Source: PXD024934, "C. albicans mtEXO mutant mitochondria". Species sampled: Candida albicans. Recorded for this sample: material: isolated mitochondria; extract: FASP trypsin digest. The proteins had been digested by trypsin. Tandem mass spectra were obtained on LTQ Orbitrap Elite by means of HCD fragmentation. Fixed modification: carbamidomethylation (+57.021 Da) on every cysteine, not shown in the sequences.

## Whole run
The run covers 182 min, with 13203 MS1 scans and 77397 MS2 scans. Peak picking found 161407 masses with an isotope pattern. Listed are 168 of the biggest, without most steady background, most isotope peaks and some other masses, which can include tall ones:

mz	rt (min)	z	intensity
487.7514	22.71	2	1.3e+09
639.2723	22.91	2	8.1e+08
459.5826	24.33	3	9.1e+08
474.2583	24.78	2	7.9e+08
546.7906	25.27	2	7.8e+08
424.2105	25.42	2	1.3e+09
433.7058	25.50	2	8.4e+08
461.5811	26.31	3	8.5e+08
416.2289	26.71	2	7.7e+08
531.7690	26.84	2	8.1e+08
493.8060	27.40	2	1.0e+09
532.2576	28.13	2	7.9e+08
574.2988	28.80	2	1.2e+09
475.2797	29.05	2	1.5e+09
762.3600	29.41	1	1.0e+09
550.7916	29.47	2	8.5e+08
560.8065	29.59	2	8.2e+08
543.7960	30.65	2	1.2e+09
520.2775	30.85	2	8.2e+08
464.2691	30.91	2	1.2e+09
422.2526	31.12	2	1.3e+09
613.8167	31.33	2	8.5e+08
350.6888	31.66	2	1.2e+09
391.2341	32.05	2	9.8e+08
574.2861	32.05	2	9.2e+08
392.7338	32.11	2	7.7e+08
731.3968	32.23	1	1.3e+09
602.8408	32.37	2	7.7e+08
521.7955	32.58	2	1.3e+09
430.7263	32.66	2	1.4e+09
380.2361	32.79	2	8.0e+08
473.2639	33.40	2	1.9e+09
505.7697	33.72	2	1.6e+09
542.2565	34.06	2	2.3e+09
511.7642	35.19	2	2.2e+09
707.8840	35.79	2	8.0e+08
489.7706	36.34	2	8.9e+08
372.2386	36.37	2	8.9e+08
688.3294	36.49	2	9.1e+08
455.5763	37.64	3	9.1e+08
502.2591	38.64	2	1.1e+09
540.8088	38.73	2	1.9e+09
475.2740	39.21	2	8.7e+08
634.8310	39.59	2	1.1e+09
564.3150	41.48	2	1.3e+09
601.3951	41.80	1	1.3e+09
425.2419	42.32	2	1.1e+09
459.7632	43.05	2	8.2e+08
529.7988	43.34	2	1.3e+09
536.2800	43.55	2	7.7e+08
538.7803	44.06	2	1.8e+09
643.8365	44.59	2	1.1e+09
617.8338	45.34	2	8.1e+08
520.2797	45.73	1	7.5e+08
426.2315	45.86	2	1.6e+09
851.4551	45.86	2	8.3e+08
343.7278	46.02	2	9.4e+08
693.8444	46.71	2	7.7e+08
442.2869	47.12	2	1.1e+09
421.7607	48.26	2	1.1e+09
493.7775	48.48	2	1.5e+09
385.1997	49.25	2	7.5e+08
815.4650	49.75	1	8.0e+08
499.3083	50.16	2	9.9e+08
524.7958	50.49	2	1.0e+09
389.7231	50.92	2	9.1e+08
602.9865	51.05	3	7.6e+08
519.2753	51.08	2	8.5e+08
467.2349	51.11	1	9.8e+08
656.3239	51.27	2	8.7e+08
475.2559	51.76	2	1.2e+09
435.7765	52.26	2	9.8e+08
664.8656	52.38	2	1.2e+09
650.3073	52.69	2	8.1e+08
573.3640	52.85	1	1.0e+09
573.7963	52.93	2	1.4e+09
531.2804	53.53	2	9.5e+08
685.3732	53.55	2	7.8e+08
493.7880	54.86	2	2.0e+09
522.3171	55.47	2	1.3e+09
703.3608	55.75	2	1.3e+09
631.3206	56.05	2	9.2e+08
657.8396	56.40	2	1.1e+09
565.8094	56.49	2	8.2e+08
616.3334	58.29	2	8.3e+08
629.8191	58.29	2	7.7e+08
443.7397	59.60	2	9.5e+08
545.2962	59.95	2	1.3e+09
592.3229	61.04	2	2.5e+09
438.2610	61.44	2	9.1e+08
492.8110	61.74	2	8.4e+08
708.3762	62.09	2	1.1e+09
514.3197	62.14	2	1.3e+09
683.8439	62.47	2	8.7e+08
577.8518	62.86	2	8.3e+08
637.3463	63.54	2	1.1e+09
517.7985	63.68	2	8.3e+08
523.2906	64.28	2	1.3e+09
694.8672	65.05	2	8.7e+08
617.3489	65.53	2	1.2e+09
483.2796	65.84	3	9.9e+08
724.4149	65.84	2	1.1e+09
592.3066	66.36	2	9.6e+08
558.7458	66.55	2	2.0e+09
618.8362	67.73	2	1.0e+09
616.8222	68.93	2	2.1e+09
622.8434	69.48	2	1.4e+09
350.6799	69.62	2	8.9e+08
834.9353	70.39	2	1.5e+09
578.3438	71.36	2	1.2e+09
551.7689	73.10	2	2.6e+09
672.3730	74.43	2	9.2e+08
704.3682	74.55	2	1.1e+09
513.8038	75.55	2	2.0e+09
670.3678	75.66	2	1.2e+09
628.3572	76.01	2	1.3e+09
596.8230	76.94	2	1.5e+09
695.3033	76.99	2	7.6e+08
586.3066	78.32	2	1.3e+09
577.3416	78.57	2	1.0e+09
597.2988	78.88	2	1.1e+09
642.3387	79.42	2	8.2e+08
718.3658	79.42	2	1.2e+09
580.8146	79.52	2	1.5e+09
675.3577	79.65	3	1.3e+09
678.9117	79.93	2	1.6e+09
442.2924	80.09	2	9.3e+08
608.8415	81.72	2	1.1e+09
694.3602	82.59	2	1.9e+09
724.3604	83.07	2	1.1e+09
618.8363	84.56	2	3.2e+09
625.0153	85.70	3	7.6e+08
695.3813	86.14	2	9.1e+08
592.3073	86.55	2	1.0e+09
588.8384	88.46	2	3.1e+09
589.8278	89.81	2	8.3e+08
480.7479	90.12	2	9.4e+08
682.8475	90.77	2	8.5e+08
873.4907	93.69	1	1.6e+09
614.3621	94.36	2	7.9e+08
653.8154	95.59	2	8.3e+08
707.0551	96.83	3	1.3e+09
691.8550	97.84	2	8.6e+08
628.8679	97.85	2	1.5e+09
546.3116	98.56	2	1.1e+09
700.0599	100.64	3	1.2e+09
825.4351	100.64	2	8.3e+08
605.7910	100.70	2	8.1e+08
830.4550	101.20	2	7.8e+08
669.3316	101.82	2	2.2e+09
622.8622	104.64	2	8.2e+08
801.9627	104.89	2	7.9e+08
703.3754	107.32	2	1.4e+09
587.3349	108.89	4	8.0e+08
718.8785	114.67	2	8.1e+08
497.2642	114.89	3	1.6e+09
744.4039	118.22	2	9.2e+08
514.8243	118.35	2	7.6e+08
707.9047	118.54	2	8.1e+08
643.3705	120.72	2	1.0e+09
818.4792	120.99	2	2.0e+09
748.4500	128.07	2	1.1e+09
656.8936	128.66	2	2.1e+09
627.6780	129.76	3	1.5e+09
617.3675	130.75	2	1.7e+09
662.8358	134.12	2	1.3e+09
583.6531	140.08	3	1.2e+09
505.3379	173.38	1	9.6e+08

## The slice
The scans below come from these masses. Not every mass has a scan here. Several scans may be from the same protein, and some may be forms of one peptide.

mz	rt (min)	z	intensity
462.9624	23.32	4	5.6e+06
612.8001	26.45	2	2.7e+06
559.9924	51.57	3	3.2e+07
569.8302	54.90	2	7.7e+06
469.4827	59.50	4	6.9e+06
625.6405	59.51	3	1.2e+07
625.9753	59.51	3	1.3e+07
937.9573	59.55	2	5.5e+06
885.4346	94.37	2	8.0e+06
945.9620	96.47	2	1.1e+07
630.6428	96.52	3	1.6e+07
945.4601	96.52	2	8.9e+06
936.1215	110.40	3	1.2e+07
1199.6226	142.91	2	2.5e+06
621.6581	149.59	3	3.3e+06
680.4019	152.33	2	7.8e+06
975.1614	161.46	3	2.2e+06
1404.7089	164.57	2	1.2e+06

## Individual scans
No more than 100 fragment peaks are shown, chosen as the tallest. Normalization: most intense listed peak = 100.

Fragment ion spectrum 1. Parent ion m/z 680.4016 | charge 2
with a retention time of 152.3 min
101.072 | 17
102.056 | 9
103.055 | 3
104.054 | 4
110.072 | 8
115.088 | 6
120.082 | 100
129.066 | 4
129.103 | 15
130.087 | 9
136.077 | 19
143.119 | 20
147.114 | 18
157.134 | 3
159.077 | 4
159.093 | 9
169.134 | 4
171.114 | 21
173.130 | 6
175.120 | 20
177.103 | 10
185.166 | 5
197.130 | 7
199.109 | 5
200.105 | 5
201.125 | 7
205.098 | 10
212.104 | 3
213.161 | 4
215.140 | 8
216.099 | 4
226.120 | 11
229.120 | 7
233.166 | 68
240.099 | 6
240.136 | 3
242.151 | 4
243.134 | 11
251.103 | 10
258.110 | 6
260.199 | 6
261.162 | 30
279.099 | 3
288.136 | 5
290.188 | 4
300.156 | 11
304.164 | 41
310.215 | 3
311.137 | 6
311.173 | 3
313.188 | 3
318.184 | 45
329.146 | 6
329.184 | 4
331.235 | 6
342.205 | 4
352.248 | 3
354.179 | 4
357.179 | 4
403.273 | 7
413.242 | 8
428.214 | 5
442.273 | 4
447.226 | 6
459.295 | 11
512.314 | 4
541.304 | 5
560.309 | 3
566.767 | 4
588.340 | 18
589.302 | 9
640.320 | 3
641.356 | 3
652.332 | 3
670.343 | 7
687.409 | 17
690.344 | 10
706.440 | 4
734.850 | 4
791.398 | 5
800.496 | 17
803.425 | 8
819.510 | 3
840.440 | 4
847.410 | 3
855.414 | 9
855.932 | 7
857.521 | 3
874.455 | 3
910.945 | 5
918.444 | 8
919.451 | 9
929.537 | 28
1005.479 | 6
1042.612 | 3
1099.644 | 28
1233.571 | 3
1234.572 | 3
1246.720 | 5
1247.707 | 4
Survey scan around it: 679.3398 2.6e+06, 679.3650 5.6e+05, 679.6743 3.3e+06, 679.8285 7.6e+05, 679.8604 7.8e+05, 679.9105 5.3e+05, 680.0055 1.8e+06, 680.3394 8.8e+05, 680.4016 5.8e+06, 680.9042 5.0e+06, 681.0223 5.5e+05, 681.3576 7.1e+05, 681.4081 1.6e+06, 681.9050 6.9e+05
Best hit: IFGIELVEQAIK
Match probability: 99%
Protein: TRAM domain-containing protein (CAALFM_CR03660CA, A0A1D8PSJ0)
Fragment assignments:
F immonium: 120.082
a2: 233.166
b3: 318.184
b2: 261.162
y10: 1099.644
y8: 929.537
internal GI: 171.114
internal GI-CO: 143.119
y1: 147.114
y5: 588.340
y6: 687.409
y7: 800.496
Q immonium: 101.072
y1-H2O: 129.103
internal IE: 243.134
y4: 459.295
internal GIE: 300.156
internal FG: 205.098
internal FG-CO: 177.103
y1-NH3: 130.087
E immonium: 102.056
internal GIEL: 413.242
internal IE-CO: 215.140
internal VE: 229.120
internal VE-CO: 201.125
internal EQ-H2O: 240.099
y3: 331.235
internal EQA: 329.146
internal EQ: 258.110
internal FGIE: 447.226
y2: 260.199
internal EQA-H2O: 311.137
y11: 1246.720
internal LV-CO: 185.166
internal VEQA: 428.214
internal QA: 200.105
internal VEQ: 357.179
y4-NH3: 442.273
internal LV: 213.161
a3: 290.188
internal ELV: 342.205
b5: 560.309
internal QAI: 313.188

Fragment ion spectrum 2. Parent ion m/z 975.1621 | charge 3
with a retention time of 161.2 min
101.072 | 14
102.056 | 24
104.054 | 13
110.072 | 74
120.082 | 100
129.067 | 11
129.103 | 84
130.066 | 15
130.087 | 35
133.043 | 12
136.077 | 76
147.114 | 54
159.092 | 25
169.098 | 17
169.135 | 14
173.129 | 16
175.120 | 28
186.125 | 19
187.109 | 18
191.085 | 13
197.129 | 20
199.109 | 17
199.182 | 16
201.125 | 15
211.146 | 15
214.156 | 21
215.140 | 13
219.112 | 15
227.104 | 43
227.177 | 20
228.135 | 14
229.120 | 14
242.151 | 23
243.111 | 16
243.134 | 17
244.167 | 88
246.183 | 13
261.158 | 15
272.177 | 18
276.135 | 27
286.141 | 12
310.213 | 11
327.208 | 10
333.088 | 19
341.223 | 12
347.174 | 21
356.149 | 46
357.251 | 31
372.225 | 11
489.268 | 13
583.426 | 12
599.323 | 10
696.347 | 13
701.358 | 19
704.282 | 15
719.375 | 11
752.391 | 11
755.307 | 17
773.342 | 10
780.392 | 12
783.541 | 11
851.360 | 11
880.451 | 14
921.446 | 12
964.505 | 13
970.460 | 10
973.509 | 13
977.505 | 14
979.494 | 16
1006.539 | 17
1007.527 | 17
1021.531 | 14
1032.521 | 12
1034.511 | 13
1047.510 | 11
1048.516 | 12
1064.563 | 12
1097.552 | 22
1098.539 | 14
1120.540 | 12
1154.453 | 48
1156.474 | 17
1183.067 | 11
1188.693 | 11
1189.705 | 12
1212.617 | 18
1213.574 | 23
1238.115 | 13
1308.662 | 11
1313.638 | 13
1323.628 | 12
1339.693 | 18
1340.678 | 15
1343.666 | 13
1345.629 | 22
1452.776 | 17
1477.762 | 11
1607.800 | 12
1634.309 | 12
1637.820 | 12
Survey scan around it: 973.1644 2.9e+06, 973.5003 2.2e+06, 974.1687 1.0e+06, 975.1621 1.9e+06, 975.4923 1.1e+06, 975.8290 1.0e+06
Best hit: SMYAHNFTSDPEEILNQYTVLIIPK
Match probability: 90%
Protein: TRAM domain-containing protein (CAALFM_CR03660CA, A0A1D8PSJ0)
Fragment assignments:
F immonium: 120.082
y2: 244.167
y1-H2O: 129.103
Y immonium: 136.077
H immonium: 110.072
y1: 147.114
b10: 1154.453
internal PEE: 356.149
y1-NH3: 130.087
y3: 357.251
E immonium: 102.056
b13²⁺: 755.307
b6: 704.282
b23²⁺: 1340.678
Q immonium: 101.072
M immonium: 104.054
a2: 191.085
y5: 583.426
internal ILN: 341.223
y10+i: 1189.705
b7: 851.360
y10: 1188.693
y7: 783.541

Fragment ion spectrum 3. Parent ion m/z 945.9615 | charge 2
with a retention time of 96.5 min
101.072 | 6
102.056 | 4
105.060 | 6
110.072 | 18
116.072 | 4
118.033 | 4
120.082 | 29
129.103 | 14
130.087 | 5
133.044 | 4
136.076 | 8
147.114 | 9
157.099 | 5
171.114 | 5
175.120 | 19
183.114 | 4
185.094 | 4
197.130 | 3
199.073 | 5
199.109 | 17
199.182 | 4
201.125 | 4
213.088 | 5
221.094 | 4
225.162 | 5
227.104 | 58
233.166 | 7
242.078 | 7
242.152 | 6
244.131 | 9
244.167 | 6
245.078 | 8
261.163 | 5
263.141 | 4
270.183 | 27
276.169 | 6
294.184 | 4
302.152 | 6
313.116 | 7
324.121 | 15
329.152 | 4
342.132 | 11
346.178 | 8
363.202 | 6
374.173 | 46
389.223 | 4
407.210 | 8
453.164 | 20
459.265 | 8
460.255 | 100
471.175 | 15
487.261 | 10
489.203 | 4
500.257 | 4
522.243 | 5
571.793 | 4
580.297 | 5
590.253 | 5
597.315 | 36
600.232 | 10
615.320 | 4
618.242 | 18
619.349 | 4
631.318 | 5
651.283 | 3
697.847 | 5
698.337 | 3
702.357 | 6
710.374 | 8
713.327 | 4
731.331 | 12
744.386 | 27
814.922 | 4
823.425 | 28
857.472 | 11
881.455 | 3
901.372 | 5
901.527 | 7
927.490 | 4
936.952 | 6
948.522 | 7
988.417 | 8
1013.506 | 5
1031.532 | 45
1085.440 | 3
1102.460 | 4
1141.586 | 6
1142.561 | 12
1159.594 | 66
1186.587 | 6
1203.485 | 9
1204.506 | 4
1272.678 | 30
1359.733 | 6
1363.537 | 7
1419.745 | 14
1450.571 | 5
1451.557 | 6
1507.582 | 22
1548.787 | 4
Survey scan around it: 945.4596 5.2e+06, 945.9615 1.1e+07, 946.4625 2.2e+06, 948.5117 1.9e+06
Best hit: EDPEFIQSSLFHPSTR at M+1
Match probability: 99%
Protein: NAD(+) diphosphatase (CAALFM_C602410WA, A0A1D8PPW7)
Fragment assignments:
y4: 460.255
y10: 1159.594
internal PE: 227.104
internal PEF: 374.173
y9: 1031.532
y5: 597.315
y11: 1272.678
F immonium: 120.082
y14²⁺: 823.425
y6: 744.386
b4-H2O: 453.164
y1: 175.120
b5: 618.242
H immonium: 110.072
internal PE-CO: 199.109
b3-H2O: 324.121
b4: 471.175
y12: 1419.745
y10-NH3: 1142.561
b6: 731.331
y7: 857.472
b3: 342.132
b5-H2O: 600.232
internal PEFI: 487.261
b2: 245.078
y3-NH3: 346.178
y12²⁺: 710.374
internal FI-CO: 233.166
Q immonium: 101.072
y10-H2O: 1141.586
parent-NH3²⁺: 936.952
internal IQ: 242.152
y2: 276.169
y3: 363.202
a5: 590.253
internal FI: 261.163
internal PS-CO: 157.099
y10²⁺: 580.297
internal DP: 213.088
a1: 102.056
internal PEFIQ: 615.320
internal FIQ: 389.223
y10-NH3²⁺: 571.793
internal SL: 201.125
y13: 1548.787
y14-NH3²⁺: 814.922
internal DPEF: 489.203
internal SL-H2O: 183.114
internal PS: 185.094

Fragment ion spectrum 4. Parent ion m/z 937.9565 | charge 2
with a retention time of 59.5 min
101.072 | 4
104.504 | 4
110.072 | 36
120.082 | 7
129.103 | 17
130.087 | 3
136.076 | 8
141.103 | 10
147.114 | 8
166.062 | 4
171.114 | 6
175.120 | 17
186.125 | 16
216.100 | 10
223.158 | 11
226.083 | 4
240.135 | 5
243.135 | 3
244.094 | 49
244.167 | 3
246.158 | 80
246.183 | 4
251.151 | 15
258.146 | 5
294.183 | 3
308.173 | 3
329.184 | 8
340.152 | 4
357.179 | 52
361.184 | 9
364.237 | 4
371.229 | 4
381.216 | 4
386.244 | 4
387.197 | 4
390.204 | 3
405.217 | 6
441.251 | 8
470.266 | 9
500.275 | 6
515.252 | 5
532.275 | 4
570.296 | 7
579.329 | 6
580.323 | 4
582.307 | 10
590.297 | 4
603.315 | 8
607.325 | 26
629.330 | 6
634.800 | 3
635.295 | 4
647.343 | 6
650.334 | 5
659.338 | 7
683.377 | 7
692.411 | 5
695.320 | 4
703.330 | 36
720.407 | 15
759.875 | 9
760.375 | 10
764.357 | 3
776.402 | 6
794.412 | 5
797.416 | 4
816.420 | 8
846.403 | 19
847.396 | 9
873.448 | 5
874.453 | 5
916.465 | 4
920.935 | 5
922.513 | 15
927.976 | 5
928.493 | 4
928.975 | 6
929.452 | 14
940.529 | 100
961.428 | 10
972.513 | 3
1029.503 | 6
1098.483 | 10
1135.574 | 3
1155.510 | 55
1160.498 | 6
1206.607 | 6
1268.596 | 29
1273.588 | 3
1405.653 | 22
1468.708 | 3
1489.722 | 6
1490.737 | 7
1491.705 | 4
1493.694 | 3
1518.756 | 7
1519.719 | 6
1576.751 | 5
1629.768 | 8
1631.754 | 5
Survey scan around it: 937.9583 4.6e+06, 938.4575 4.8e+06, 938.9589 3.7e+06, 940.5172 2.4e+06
Best hit: NEIIHLGHDNELEDAR
Match probability: 99%
Protein: NAD(+) diphosphatase (CAALFM_C602410WA, A0A1D8PPW7)
Fragment assignments:
y2: 246.158
y10: 1155.510
b3: 357.179
b2: 244.094
H immonium: 110.072
y12²⁺: 703.330
y11: 1268.596
b5: 607.325
y12: 1405.653
y7: 846.403
y1: 175.120
b6: 720.407
internal IH: 251.151
parent-NH3²⁺: 929.452
internal IH-CO: 223.158
y13²⁺+i: 760.375
y9: 1098.483
y8: 961.428
a2: 216.100
y13²⁺: 759.875
y3: 361.184
b4: 470.266
a3: 329.184
y14²⁺: 816.420
y5: 603.315
b14: 1629.768
y13: 1518.756
a5: 579.329
internal LG: 171.114
a6: 692.411
b3-NH3: 340.152
internal IIH: 364.237
b2-H2O: 226.083
b5-NH3: 590.297
y11²⁺: 634.800
internal HLG: 308.173
internal EI: 243.135

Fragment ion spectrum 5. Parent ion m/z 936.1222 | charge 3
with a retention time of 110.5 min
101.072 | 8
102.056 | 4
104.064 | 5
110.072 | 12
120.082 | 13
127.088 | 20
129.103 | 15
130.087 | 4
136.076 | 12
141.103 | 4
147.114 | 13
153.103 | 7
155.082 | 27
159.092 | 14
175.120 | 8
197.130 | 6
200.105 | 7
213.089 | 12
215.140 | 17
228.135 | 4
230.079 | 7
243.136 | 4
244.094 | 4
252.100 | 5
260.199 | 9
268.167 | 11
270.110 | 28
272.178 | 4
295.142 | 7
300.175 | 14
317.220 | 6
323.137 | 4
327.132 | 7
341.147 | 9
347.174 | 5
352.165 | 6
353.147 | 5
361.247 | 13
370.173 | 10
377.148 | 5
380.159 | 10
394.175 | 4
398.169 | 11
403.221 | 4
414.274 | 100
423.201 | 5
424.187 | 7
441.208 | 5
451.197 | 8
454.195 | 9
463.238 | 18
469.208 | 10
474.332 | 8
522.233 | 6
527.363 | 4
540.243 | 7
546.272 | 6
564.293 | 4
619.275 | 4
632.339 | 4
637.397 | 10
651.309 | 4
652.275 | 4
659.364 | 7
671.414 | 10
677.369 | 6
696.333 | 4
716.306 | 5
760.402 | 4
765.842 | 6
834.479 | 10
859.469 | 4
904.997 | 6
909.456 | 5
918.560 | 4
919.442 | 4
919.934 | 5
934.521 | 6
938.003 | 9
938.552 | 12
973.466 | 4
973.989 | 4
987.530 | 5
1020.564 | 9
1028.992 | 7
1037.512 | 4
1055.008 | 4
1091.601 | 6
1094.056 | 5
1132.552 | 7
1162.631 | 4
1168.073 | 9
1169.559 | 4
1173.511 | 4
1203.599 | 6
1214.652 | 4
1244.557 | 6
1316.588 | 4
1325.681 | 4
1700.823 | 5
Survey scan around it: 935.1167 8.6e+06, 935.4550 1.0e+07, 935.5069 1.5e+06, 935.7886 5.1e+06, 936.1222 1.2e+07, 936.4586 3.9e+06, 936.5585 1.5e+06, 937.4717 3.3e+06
Best hit: EINDFIQEYSQSHNLQVQTENIR at M+1
Match probability: 85%
Protein: TRAM domain-containing protein (CAALFM_CR03660CA, A0A1D8PSJ0)
Fragment assignments:
a2: 215.140
F immonium: 120.082
Y immonium: 136.076
H immonium: 110.072
b4-H2O: 454.195
Q immonium: 101.072
y1: 175.120
y17-NH3²⁺: 1028.992
y18²⁺: 1094.056
y8: 987.530
y17²⁺: 1037.512
y7: 859.469
y6: 760.402
a1: 102.056
y5: 632.339
y16²⁺: 973.466
y10: 1214.652
b2: 243.136
b5: 619.275

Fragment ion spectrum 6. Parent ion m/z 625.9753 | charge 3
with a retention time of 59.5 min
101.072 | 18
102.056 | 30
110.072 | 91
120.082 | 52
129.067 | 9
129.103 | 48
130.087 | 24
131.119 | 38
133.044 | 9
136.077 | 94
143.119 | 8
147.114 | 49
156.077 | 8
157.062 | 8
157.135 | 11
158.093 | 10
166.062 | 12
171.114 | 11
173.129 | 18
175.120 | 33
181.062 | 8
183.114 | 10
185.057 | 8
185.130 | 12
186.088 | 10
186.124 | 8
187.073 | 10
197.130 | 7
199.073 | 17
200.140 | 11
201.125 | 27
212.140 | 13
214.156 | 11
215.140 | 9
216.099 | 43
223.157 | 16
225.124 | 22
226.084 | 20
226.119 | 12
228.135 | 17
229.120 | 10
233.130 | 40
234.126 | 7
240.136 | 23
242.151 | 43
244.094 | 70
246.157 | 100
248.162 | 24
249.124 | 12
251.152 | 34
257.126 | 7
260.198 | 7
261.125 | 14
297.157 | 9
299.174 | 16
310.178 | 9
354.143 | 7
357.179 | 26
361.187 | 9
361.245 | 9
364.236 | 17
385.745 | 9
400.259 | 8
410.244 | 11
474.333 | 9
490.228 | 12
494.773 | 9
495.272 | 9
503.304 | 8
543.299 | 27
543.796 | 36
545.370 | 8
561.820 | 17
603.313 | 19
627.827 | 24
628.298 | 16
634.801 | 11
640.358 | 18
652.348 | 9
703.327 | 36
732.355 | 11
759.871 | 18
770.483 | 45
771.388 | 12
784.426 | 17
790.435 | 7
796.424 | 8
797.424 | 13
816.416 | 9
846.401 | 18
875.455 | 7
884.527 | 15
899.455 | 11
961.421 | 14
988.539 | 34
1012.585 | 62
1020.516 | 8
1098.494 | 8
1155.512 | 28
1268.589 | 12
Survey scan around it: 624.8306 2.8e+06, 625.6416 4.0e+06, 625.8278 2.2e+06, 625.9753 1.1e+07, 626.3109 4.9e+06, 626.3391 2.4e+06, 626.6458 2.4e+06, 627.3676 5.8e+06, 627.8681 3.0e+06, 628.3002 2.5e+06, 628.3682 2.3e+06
Best hit: NEIIHLGHDNELEDAR at M+1
Match probability: 99%
Protein: NAD(+) diphosphatase (CAALFM_C602410WA, A0A1D8PPW7)
Fragment assignments:
y2: 246.157
H immonium: 110.072
b2: 244.094
a2: 216.099
y12²⁺: 703.327
y1: 175.120
E immonium: 102.056
y10: 1155.512
b3: 357.179
b2-H2O: 226.084
y5: 603.313
y7: 846.401
y13²⁺: 759.871
internal IIH: 364.236
b11-NH3²⁺: 628.298
y8: 961.421
y11: 1268.589
y4: 490.228
y11²⁺: 634.801
y6: 732.355
y1-NH3: 158.093
y14²⁺: 816.416
y3: 361.187
y9: 1098.494

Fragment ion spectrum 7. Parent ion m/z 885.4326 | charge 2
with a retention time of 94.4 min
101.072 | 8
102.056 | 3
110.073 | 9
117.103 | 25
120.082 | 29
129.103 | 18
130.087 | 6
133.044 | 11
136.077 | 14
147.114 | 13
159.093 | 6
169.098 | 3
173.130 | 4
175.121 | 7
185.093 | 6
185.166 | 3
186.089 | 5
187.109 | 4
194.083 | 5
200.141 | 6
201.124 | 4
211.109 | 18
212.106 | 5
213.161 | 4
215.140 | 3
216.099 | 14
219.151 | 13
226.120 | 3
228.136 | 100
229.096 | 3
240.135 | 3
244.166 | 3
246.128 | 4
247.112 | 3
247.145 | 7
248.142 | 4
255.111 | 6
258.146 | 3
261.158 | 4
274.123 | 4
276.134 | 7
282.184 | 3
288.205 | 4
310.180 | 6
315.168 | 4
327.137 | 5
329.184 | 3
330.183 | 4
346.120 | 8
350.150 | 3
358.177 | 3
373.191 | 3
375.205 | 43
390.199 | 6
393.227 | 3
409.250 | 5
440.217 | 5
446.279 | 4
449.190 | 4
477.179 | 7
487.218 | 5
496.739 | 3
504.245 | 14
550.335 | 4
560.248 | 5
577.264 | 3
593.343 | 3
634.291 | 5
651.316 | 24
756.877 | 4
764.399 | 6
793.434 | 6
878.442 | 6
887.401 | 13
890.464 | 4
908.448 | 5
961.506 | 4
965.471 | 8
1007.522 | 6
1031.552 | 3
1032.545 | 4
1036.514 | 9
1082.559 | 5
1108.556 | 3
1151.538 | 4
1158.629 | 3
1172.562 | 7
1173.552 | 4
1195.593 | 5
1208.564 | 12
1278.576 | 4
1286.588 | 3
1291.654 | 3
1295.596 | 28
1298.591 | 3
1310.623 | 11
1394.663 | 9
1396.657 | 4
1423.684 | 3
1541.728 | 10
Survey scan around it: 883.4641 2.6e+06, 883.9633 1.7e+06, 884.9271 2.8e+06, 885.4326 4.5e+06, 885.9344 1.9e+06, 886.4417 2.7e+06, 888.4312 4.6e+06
Best hit: VQFVSGDASNIFNNEK at M+1
Match probability: 99%
Protein: TRAM domain-containing protein (CAALFM_CR03660CA, A0A1D8PSJ0)
Fragment assignments:
b2: 228.136
b3: 375.205
F immonium: 120.082
y12: 1295.596
y5: 651.316
b2-NH3: 211.109
y1-H2O: 129.103
y4: 504.245
internal FV-CO: 219.151
y1: 147.114
y11: 1208.564
y14: 1541.728
y13: 1394.663
y9: 1036.514
y8: 965.471
Q immonium: 101.072
internal FV: 247.145
internal QF: 276.134
y3: 390.199
y1-NH3: 130.087
a2: 200.141
y6: 764.399
y7: 878.442
y4-NH3: 487.218
y5-NH3: 634.291
internal SNI: 315.168
y12-NH3: 1278.576
y10: 1151.538
internal VS: 187.109
internal QF-CO: 248.142
b3-NH3: 358.177
y2-H2O: 258.146
E immonium: 102.056
internal VS-H2O: 169.098
internal NN: 229.096

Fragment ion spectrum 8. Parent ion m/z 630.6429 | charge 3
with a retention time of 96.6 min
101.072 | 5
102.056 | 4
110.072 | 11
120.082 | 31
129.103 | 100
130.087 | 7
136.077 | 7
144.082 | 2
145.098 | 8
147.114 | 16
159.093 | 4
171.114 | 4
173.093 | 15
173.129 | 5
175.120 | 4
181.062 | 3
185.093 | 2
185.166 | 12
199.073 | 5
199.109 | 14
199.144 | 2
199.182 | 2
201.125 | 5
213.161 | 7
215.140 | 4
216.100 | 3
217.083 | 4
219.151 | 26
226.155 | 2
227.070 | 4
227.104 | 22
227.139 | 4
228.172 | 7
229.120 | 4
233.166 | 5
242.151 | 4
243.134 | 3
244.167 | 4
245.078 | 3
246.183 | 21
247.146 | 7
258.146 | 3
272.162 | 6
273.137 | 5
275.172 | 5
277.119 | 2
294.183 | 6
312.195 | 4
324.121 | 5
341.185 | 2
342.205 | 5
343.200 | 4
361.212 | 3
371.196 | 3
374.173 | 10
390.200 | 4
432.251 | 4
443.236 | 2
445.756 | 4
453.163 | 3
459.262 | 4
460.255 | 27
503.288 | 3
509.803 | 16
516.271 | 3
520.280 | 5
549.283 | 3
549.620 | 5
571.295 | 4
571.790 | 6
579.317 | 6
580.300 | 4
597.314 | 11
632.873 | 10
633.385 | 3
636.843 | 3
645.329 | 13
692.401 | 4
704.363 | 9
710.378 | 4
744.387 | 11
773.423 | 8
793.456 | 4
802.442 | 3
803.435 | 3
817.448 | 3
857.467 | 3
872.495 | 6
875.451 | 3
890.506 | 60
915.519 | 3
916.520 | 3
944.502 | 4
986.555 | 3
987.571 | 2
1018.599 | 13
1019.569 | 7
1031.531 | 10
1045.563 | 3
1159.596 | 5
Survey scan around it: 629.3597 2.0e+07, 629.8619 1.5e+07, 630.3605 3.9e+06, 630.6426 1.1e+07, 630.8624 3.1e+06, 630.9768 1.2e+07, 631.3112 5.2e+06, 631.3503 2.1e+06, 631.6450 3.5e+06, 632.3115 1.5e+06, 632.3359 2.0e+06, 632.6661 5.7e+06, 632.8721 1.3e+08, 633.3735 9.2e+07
Best hit: EDPEFIQSSLFHPSTR
Match probability: 99%
Protein: NAD(+) diphosphatase (CAALFM_C602410WA, A0A1D8PPW7)
Fragment assignments:
F immonium: 120.082
y4: 460.255
y5: 597.314
H immonium: 110.072
y6: 744.387
y9: 1031.531
internal PEF: 374.173
y10-NH3²⁺: 571.790
Q immonium: 101.072
y14³⁺+i: 549.620
y10: 1159.596
b3-H2O: 324.121
y10-H2O²⁺: 571.295
a1: 102.056
y8: 944.502
y10²⁺: 580.300
y1: 175.120
y12²⁺: 710.378
b2-H2O: 227.070
a2: 217.083
y9²⁺: 516.271
y7: 857.467
b2: 245.078
y11²⁺: 636.843
b4-H2O: 453.163
y14³⁺: 549.283
Further peaks fit a co-eluting peptide: LVEVLPSPEFK, 2+, precursor 629.36. Ions: y1 147.114, b2 213.161, y2 294.183, b3 342.205, y4 520.280, y6 704.363, y7 817.448, y8 916.520, y9 1045.563

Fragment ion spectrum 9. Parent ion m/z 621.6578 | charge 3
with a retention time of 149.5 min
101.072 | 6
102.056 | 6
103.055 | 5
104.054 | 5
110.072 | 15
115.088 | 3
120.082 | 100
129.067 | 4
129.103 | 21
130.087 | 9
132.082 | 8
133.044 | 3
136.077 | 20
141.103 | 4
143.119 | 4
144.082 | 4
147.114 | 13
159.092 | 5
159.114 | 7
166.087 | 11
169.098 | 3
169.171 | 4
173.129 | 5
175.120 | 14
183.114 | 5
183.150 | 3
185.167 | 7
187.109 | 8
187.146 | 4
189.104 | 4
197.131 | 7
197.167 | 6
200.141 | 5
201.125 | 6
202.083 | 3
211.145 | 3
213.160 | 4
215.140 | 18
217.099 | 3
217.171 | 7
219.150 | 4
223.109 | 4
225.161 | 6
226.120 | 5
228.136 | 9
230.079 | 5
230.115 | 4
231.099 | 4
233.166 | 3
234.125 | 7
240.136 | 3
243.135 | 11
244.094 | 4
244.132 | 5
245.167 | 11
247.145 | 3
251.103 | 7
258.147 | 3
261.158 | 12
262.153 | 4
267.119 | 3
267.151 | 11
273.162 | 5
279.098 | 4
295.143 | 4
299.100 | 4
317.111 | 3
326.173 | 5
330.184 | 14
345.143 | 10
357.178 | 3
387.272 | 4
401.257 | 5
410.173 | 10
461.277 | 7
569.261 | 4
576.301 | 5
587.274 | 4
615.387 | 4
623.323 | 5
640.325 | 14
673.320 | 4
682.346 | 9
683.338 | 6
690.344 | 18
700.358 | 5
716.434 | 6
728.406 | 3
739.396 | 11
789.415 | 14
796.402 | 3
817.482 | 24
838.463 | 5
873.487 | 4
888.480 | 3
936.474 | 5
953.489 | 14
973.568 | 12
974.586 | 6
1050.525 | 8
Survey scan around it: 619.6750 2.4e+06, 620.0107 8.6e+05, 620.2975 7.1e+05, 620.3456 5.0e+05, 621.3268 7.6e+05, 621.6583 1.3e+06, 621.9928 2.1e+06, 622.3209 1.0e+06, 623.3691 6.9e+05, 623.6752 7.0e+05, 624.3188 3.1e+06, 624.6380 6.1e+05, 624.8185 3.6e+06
Best hit: ELTENLINFVNDSINK
Match probability: 99%
Protein: NAD(+) diphosphatase (CAALFM_C602410WA, A0A1D8PPW7)
Fragment assignments:
F immonium: 120.082
y1-H2O: 129.103
a2: 215.140
y6: 690.344
y7: 789.415
y1: 147.114
y2: 261.158
b2: 243.135
internal TEN: 345.143
b6-H2O: 682.346
y1-NH3: 130.087
y9: 1050.525
y4: 461.277
a1: 102.056
b6-NH3: 683.338
y5: 576.301
b6: 700.358
y2-NH3: 244.132
b3-H2O: 326.173
y8: 936.474
y6-NH3: 673.320
internal NDS-H2O: 299.100
b5: 587.274
b5-H2O: 569.261
b7-NH3: 796.402
internal NDS: 317.111
internal ENL: 357.178

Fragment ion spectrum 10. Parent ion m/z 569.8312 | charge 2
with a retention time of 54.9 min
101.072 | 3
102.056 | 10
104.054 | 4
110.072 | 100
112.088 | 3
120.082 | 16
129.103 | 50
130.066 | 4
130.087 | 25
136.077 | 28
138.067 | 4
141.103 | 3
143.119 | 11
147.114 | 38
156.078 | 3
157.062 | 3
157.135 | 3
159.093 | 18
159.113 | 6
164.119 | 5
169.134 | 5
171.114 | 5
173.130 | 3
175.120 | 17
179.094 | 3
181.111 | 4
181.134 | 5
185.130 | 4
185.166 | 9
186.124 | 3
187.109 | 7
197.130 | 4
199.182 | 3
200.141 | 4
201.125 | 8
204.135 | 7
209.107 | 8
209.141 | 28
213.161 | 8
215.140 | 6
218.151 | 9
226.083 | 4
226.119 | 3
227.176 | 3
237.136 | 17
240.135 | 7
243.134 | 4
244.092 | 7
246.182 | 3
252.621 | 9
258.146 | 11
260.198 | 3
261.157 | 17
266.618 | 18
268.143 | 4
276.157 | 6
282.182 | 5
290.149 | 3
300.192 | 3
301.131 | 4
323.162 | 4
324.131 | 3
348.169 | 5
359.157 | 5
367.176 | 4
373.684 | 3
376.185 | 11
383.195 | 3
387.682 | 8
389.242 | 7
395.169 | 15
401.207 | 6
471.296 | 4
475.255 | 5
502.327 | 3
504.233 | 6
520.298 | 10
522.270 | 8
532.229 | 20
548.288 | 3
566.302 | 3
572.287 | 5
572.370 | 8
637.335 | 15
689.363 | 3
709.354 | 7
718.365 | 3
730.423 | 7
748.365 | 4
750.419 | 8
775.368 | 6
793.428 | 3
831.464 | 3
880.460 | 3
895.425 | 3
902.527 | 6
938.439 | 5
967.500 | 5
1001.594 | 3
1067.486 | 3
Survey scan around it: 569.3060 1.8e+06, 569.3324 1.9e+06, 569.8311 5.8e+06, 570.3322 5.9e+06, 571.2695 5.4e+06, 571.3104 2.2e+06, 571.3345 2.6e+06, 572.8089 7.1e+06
Best hit: HVESIAILEK
Match probability: 99%
Protein: TRAM domain-containing protein (CAALFM_CR03660CA, A0A1D8PSJ0)
Fragment assignments:
H immonium: 110.072
y1-H2O: 129.103
y1: 147.114
a2: 209.141
y1-NH3: 130.087
b2: 237.136
b6: 637.335
y2-H2O: 258.146
E immonium: 102.056
b7: 750.419
y3: 389.242
y8: 902.527
y2: 276.157
internal ESIA: 401.207
b3-H2O: 348.169
b5-H2O: 548.288
y9: 1001.594
b5: 566.302
y4: 502.327

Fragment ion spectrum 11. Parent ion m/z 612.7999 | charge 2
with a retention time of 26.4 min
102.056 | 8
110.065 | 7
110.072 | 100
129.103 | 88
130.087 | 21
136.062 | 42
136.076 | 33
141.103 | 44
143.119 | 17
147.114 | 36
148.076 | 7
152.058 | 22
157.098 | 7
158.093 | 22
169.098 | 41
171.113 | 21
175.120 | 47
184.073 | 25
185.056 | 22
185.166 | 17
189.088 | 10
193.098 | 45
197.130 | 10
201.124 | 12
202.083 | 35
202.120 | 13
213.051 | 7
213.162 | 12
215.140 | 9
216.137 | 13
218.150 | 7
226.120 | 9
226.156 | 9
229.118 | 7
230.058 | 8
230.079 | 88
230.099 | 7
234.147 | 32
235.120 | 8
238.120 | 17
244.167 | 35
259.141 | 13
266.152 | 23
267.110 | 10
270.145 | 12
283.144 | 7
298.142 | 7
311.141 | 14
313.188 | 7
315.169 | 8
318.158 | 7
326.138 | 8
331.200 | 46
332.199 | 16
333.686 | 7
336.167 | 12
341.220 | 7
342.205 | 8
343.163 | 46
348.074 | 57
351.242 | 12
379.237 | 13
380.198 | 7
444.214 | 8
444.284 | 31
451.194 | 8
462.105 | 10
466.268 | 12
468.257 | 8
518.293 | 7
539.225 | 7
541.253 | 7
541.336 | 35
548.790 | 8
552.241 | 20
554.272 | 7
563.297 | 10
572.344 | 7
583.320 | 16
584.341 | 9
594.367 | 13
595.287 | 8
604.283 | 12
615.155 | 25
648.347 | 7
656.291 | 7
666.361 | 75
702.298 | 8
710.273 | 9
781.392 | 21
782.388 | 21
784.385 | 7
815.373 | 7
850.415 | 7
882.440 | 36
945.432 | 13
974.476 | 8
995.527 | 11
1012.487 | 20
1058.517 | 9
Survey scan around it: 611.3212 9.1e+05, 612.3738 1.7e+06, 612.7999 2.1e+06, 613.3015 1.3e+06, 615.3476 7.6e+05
Best hit: NDLTDPTHPSK
Match probability: 99%
Protein: TRAM domain-containing protein (CAALFM_CR03660CA, A0A1D8PSJ0)
Fragment assignments:
H immonium: 110.072
y1-H2O: 129.103
b2: 230.079
y6: 666.361
b3: 343.163
y3: 331.200
y8: 882.440
y1: 147.114
a2: 202.083
y2: 234.147
y1-NH3: 130.087
y7: 781.392
y2-H2O: 216.137
internal PTH: 336.167
parent-NH3²⁺: 604.283
y9: 995.527
y4: 468.257
b4: 444.214
b3-NH3: 326.138
internal DPTH: 451.194
a3: 315.169
b6: 656.291
y6²⁺: 333.686
b2-NH3: 213.051
internal PTH-H2O: 318.158
y3-H2O: 313.188
y6-H2O: 648.347

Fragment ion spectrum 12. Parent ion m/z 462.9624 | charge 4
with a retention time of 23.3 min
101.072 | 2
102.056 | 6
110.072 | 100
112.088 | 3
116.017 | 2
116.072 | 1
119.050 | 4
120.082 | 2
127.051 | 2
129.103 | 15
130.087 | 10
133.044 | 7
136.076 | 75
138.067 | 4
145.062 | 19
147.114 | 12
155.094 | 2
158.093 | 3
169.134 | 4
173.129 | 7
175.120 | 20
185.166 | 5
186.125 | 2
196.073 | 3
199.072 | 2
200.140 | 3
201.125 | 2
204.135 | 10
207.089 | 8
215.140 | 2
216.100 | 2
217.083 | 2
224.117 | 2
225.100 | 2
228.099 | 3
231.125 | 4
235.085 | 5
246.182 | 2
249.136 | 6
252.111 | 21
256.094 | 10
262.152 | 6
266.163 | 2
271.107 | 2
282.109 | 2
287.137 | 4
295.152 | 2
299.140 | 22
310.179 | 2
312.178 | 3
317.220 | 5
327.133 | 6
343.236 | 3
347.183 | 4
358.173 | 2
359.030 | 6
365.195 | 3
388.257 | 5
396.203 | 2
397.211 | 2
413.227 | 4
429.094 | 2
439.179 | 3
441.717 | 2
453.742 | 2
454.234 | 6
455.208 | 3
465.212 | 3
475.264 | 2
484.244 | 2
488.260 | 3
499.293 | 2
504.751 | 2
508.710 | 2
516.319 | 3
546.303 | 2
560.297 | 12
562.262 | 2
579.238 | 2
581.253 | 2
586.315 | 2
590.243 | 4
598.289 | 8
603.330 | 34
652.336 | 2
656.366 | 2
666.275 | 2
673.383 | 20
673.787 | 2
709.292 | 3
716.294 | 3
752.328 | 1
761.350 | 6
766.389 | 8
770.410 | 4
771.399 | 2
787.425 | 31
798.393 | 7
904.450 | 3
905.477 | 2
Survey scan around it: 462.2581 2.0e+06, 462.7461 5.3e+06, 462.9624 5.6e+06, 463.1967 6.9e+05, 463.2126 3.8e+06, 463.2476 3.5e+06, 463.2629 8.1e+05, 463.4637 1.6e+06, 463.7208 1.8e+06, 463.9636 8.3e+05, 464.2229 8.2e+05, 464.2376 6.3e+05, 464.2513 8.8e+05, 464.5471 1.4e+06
Best hit: KHSEEDDDRYACPVK
Match probability: 99%
Protein: NAD(+) diphosphatase (CAALFM_C602410WA, A0A1D8PPW7)
Fragment assignments:
H immonium: 110.072
Y immonium: 136.076
y1-H2O: 129.103
y1: 147.114
y1-NH3: 130.087
C(cam) immonium: 133.044
E immonium: 102.056
b2-NH3: 249.136
R-NH3 immonium: 112.088
y3: 343.236
b4-NH3: 465.212
b6-NH3: 709.292
b11²⁺: 673.787
y8²⁺: 504.751
y2: 246.182
b2: 266.163
y9²⁺: 562.262
Further peaks fit a co-eluting peptide: HNIFTHR, 2+, precursor 462.75. Ions: y1 175.120, b2 252.111, y2 312.178, b3 365.195, y3 413.227, y4 560.297, y5 673.383, y6 787.425

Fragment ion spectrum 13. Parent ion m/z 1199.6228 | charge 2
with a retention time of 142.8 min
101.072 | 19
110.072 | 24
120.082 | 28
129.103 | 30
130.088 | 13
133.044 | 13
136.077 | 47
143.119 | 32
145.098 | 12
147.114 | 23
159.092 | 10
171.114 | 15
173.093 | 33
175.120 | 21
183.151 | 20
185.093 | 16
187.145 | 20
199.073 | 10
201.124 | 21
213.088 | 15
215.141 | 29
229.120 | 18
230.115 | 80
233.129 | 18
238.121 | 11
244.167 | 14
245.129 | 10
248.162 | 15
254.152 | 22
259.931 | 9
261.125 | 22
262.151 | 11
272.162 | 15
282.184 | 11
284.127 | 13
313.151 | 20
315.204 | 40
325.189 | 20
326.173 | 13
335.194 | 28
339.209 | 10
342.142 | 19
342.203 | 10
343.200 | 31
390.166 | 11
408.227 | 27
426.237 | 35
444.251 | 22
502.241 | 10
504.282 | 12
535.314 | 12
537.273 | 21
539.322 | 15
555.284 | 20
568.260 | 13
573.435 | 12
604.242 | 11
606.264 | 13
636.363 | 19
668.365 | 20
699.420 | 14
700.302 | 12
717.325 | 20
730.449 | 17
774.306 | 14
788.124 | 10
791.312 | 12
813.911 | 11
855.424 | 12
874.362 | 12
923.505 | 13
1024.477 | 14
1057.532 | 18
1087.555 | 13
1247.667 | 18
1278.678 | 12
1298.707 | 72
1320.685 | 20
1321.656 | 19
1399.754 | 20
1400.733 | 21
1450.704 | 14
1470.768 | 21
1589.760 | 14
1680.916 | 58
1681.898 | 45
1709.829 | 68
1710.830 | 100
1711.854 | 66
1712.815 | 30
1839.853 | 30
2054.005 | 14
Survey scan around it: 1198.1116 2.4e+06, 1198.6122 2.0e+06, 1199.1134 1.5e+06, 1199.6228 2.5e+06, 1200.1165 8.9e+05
Best hit: LDITNCPIATPEINDILLESR at M+1
Match probability: 95%
Protein: TRAM domain-containing protein (CAALFM_CR03660CA, A0A1D8PSJ0)
Fragment assignments:
y11: 1298.707
y15: 1680.916
y13: 1470.768
a2: 201.124
y1: 175.120
b6: 717.325
y12: 1399.754
b2: 229.120
y6: 730.449
C(cam) immonium: 133.044
y4: 504.282
b6-NH3: 700.302
y2: 262.151
b3: 342.203

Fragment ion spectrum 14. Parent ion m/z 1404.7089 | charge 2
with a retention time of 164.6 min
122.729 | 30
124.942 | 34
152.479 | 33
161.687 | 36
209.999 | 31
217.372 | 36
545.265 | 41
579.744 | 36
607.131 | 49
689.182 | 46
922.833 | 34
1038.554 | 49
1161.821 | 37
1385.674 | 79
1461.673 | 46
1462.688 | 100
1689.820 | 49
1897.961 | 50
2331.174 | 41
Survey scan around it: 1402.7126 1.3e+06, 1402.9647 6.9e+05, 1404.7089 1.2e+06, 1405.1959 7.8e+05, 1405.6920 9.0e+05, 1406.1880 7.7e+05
Best hit: no peptide assigned

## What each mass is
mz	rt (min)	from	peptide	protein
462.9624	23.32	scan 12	KHSEEDDDRYACPVK	NAD(+) diphosphatase (A0A1D8PPW7)
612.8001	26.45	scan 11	NDLTDPTHPSK	TRAM domain-containing protein (A0A1D8PSJ0)
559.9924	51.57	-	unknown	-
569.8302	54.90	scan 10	HVESIAILEK	TRAM domain-containing protein (A0A1D8PSJ0)
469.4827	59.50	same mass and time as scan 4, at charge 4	NEIIHLGHDNELEDAR	NAD(+) diphosphatase (A0A1D8PPW7)
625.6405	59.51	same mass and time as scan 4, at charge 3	NEIIHLGHDNELEDAR	NAD(+) diphosphatase (A0A1D8PPW7)
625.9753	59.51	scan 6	NEIIHLGHDNELEDAR at M+1	NAD(+) diphosphatase (A0A1D8PPW7)
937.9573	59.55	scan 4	NEIIHLGHDNELEDAR	NAD(+) diphosphatase (A0A1D8PPW7)
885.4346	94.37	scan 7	VQFVSGDASNIFNNEK at M+1	TRAM domain-containing protein (A0A1D8PSJ0)
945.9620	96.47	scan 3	EDPEFIQSSLFHPSTR at M+1	NAD(+) diphosphatase (A0A1D8PPW7)
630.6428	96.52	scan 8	EDPEFIQSSLFHPSTR	NAD(+) diphosphatase (A0A1D8PPW7)
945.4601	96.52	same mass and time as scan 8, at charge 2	EDPEFIQSSLFHPSTR	NAD(+) diphosphatase (A0A1D8PPW7)
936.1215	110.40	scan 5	EINDFIQEYSQSHNLQVQTENIR at M+1	TRAM domain-containing protein (A0A1D8PSJ0)
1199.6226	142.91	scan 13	LDITNCPIATPEINDILLESR at M+1	TRAM domain-containing protein (A0A1D8PSJ0)
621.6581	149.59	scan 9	ELTENLINFVNDSINK	NAD(+) diphosphatase (A0A1D8PPW7)
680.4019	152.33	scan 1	IFGIELVEQAIK	TRAM domain-containing protein (A0A1D8PSJ0)
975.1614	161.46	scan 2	SMYAHNFTSDPEEILNQYTVLIIPK	TRAM domain-containing protein (A0A1D8PSJ0)
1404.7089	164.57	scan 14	unknown	-

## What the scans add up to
- Scans 1, 2, 5, 7, 10, 11 and 13: 7 peptides of TRAM domain-containing protein (CAALFM_CR03660CA, A0A1D8PSJ0). These scans cover residues 91-101, 106-128, 169-193, 325-345, 454-465, 481-496 and 578-587 of its 588 residues.
- Scans 3, 4, 6, 8, 9 and 12: 4 peptides of NAD(+) diphosphatase (CAALFM_C602410WA, A0A1D8PPW7). These scans cover residues 39-54, 189-204, 277-291 and 393-408 of its 463 residues.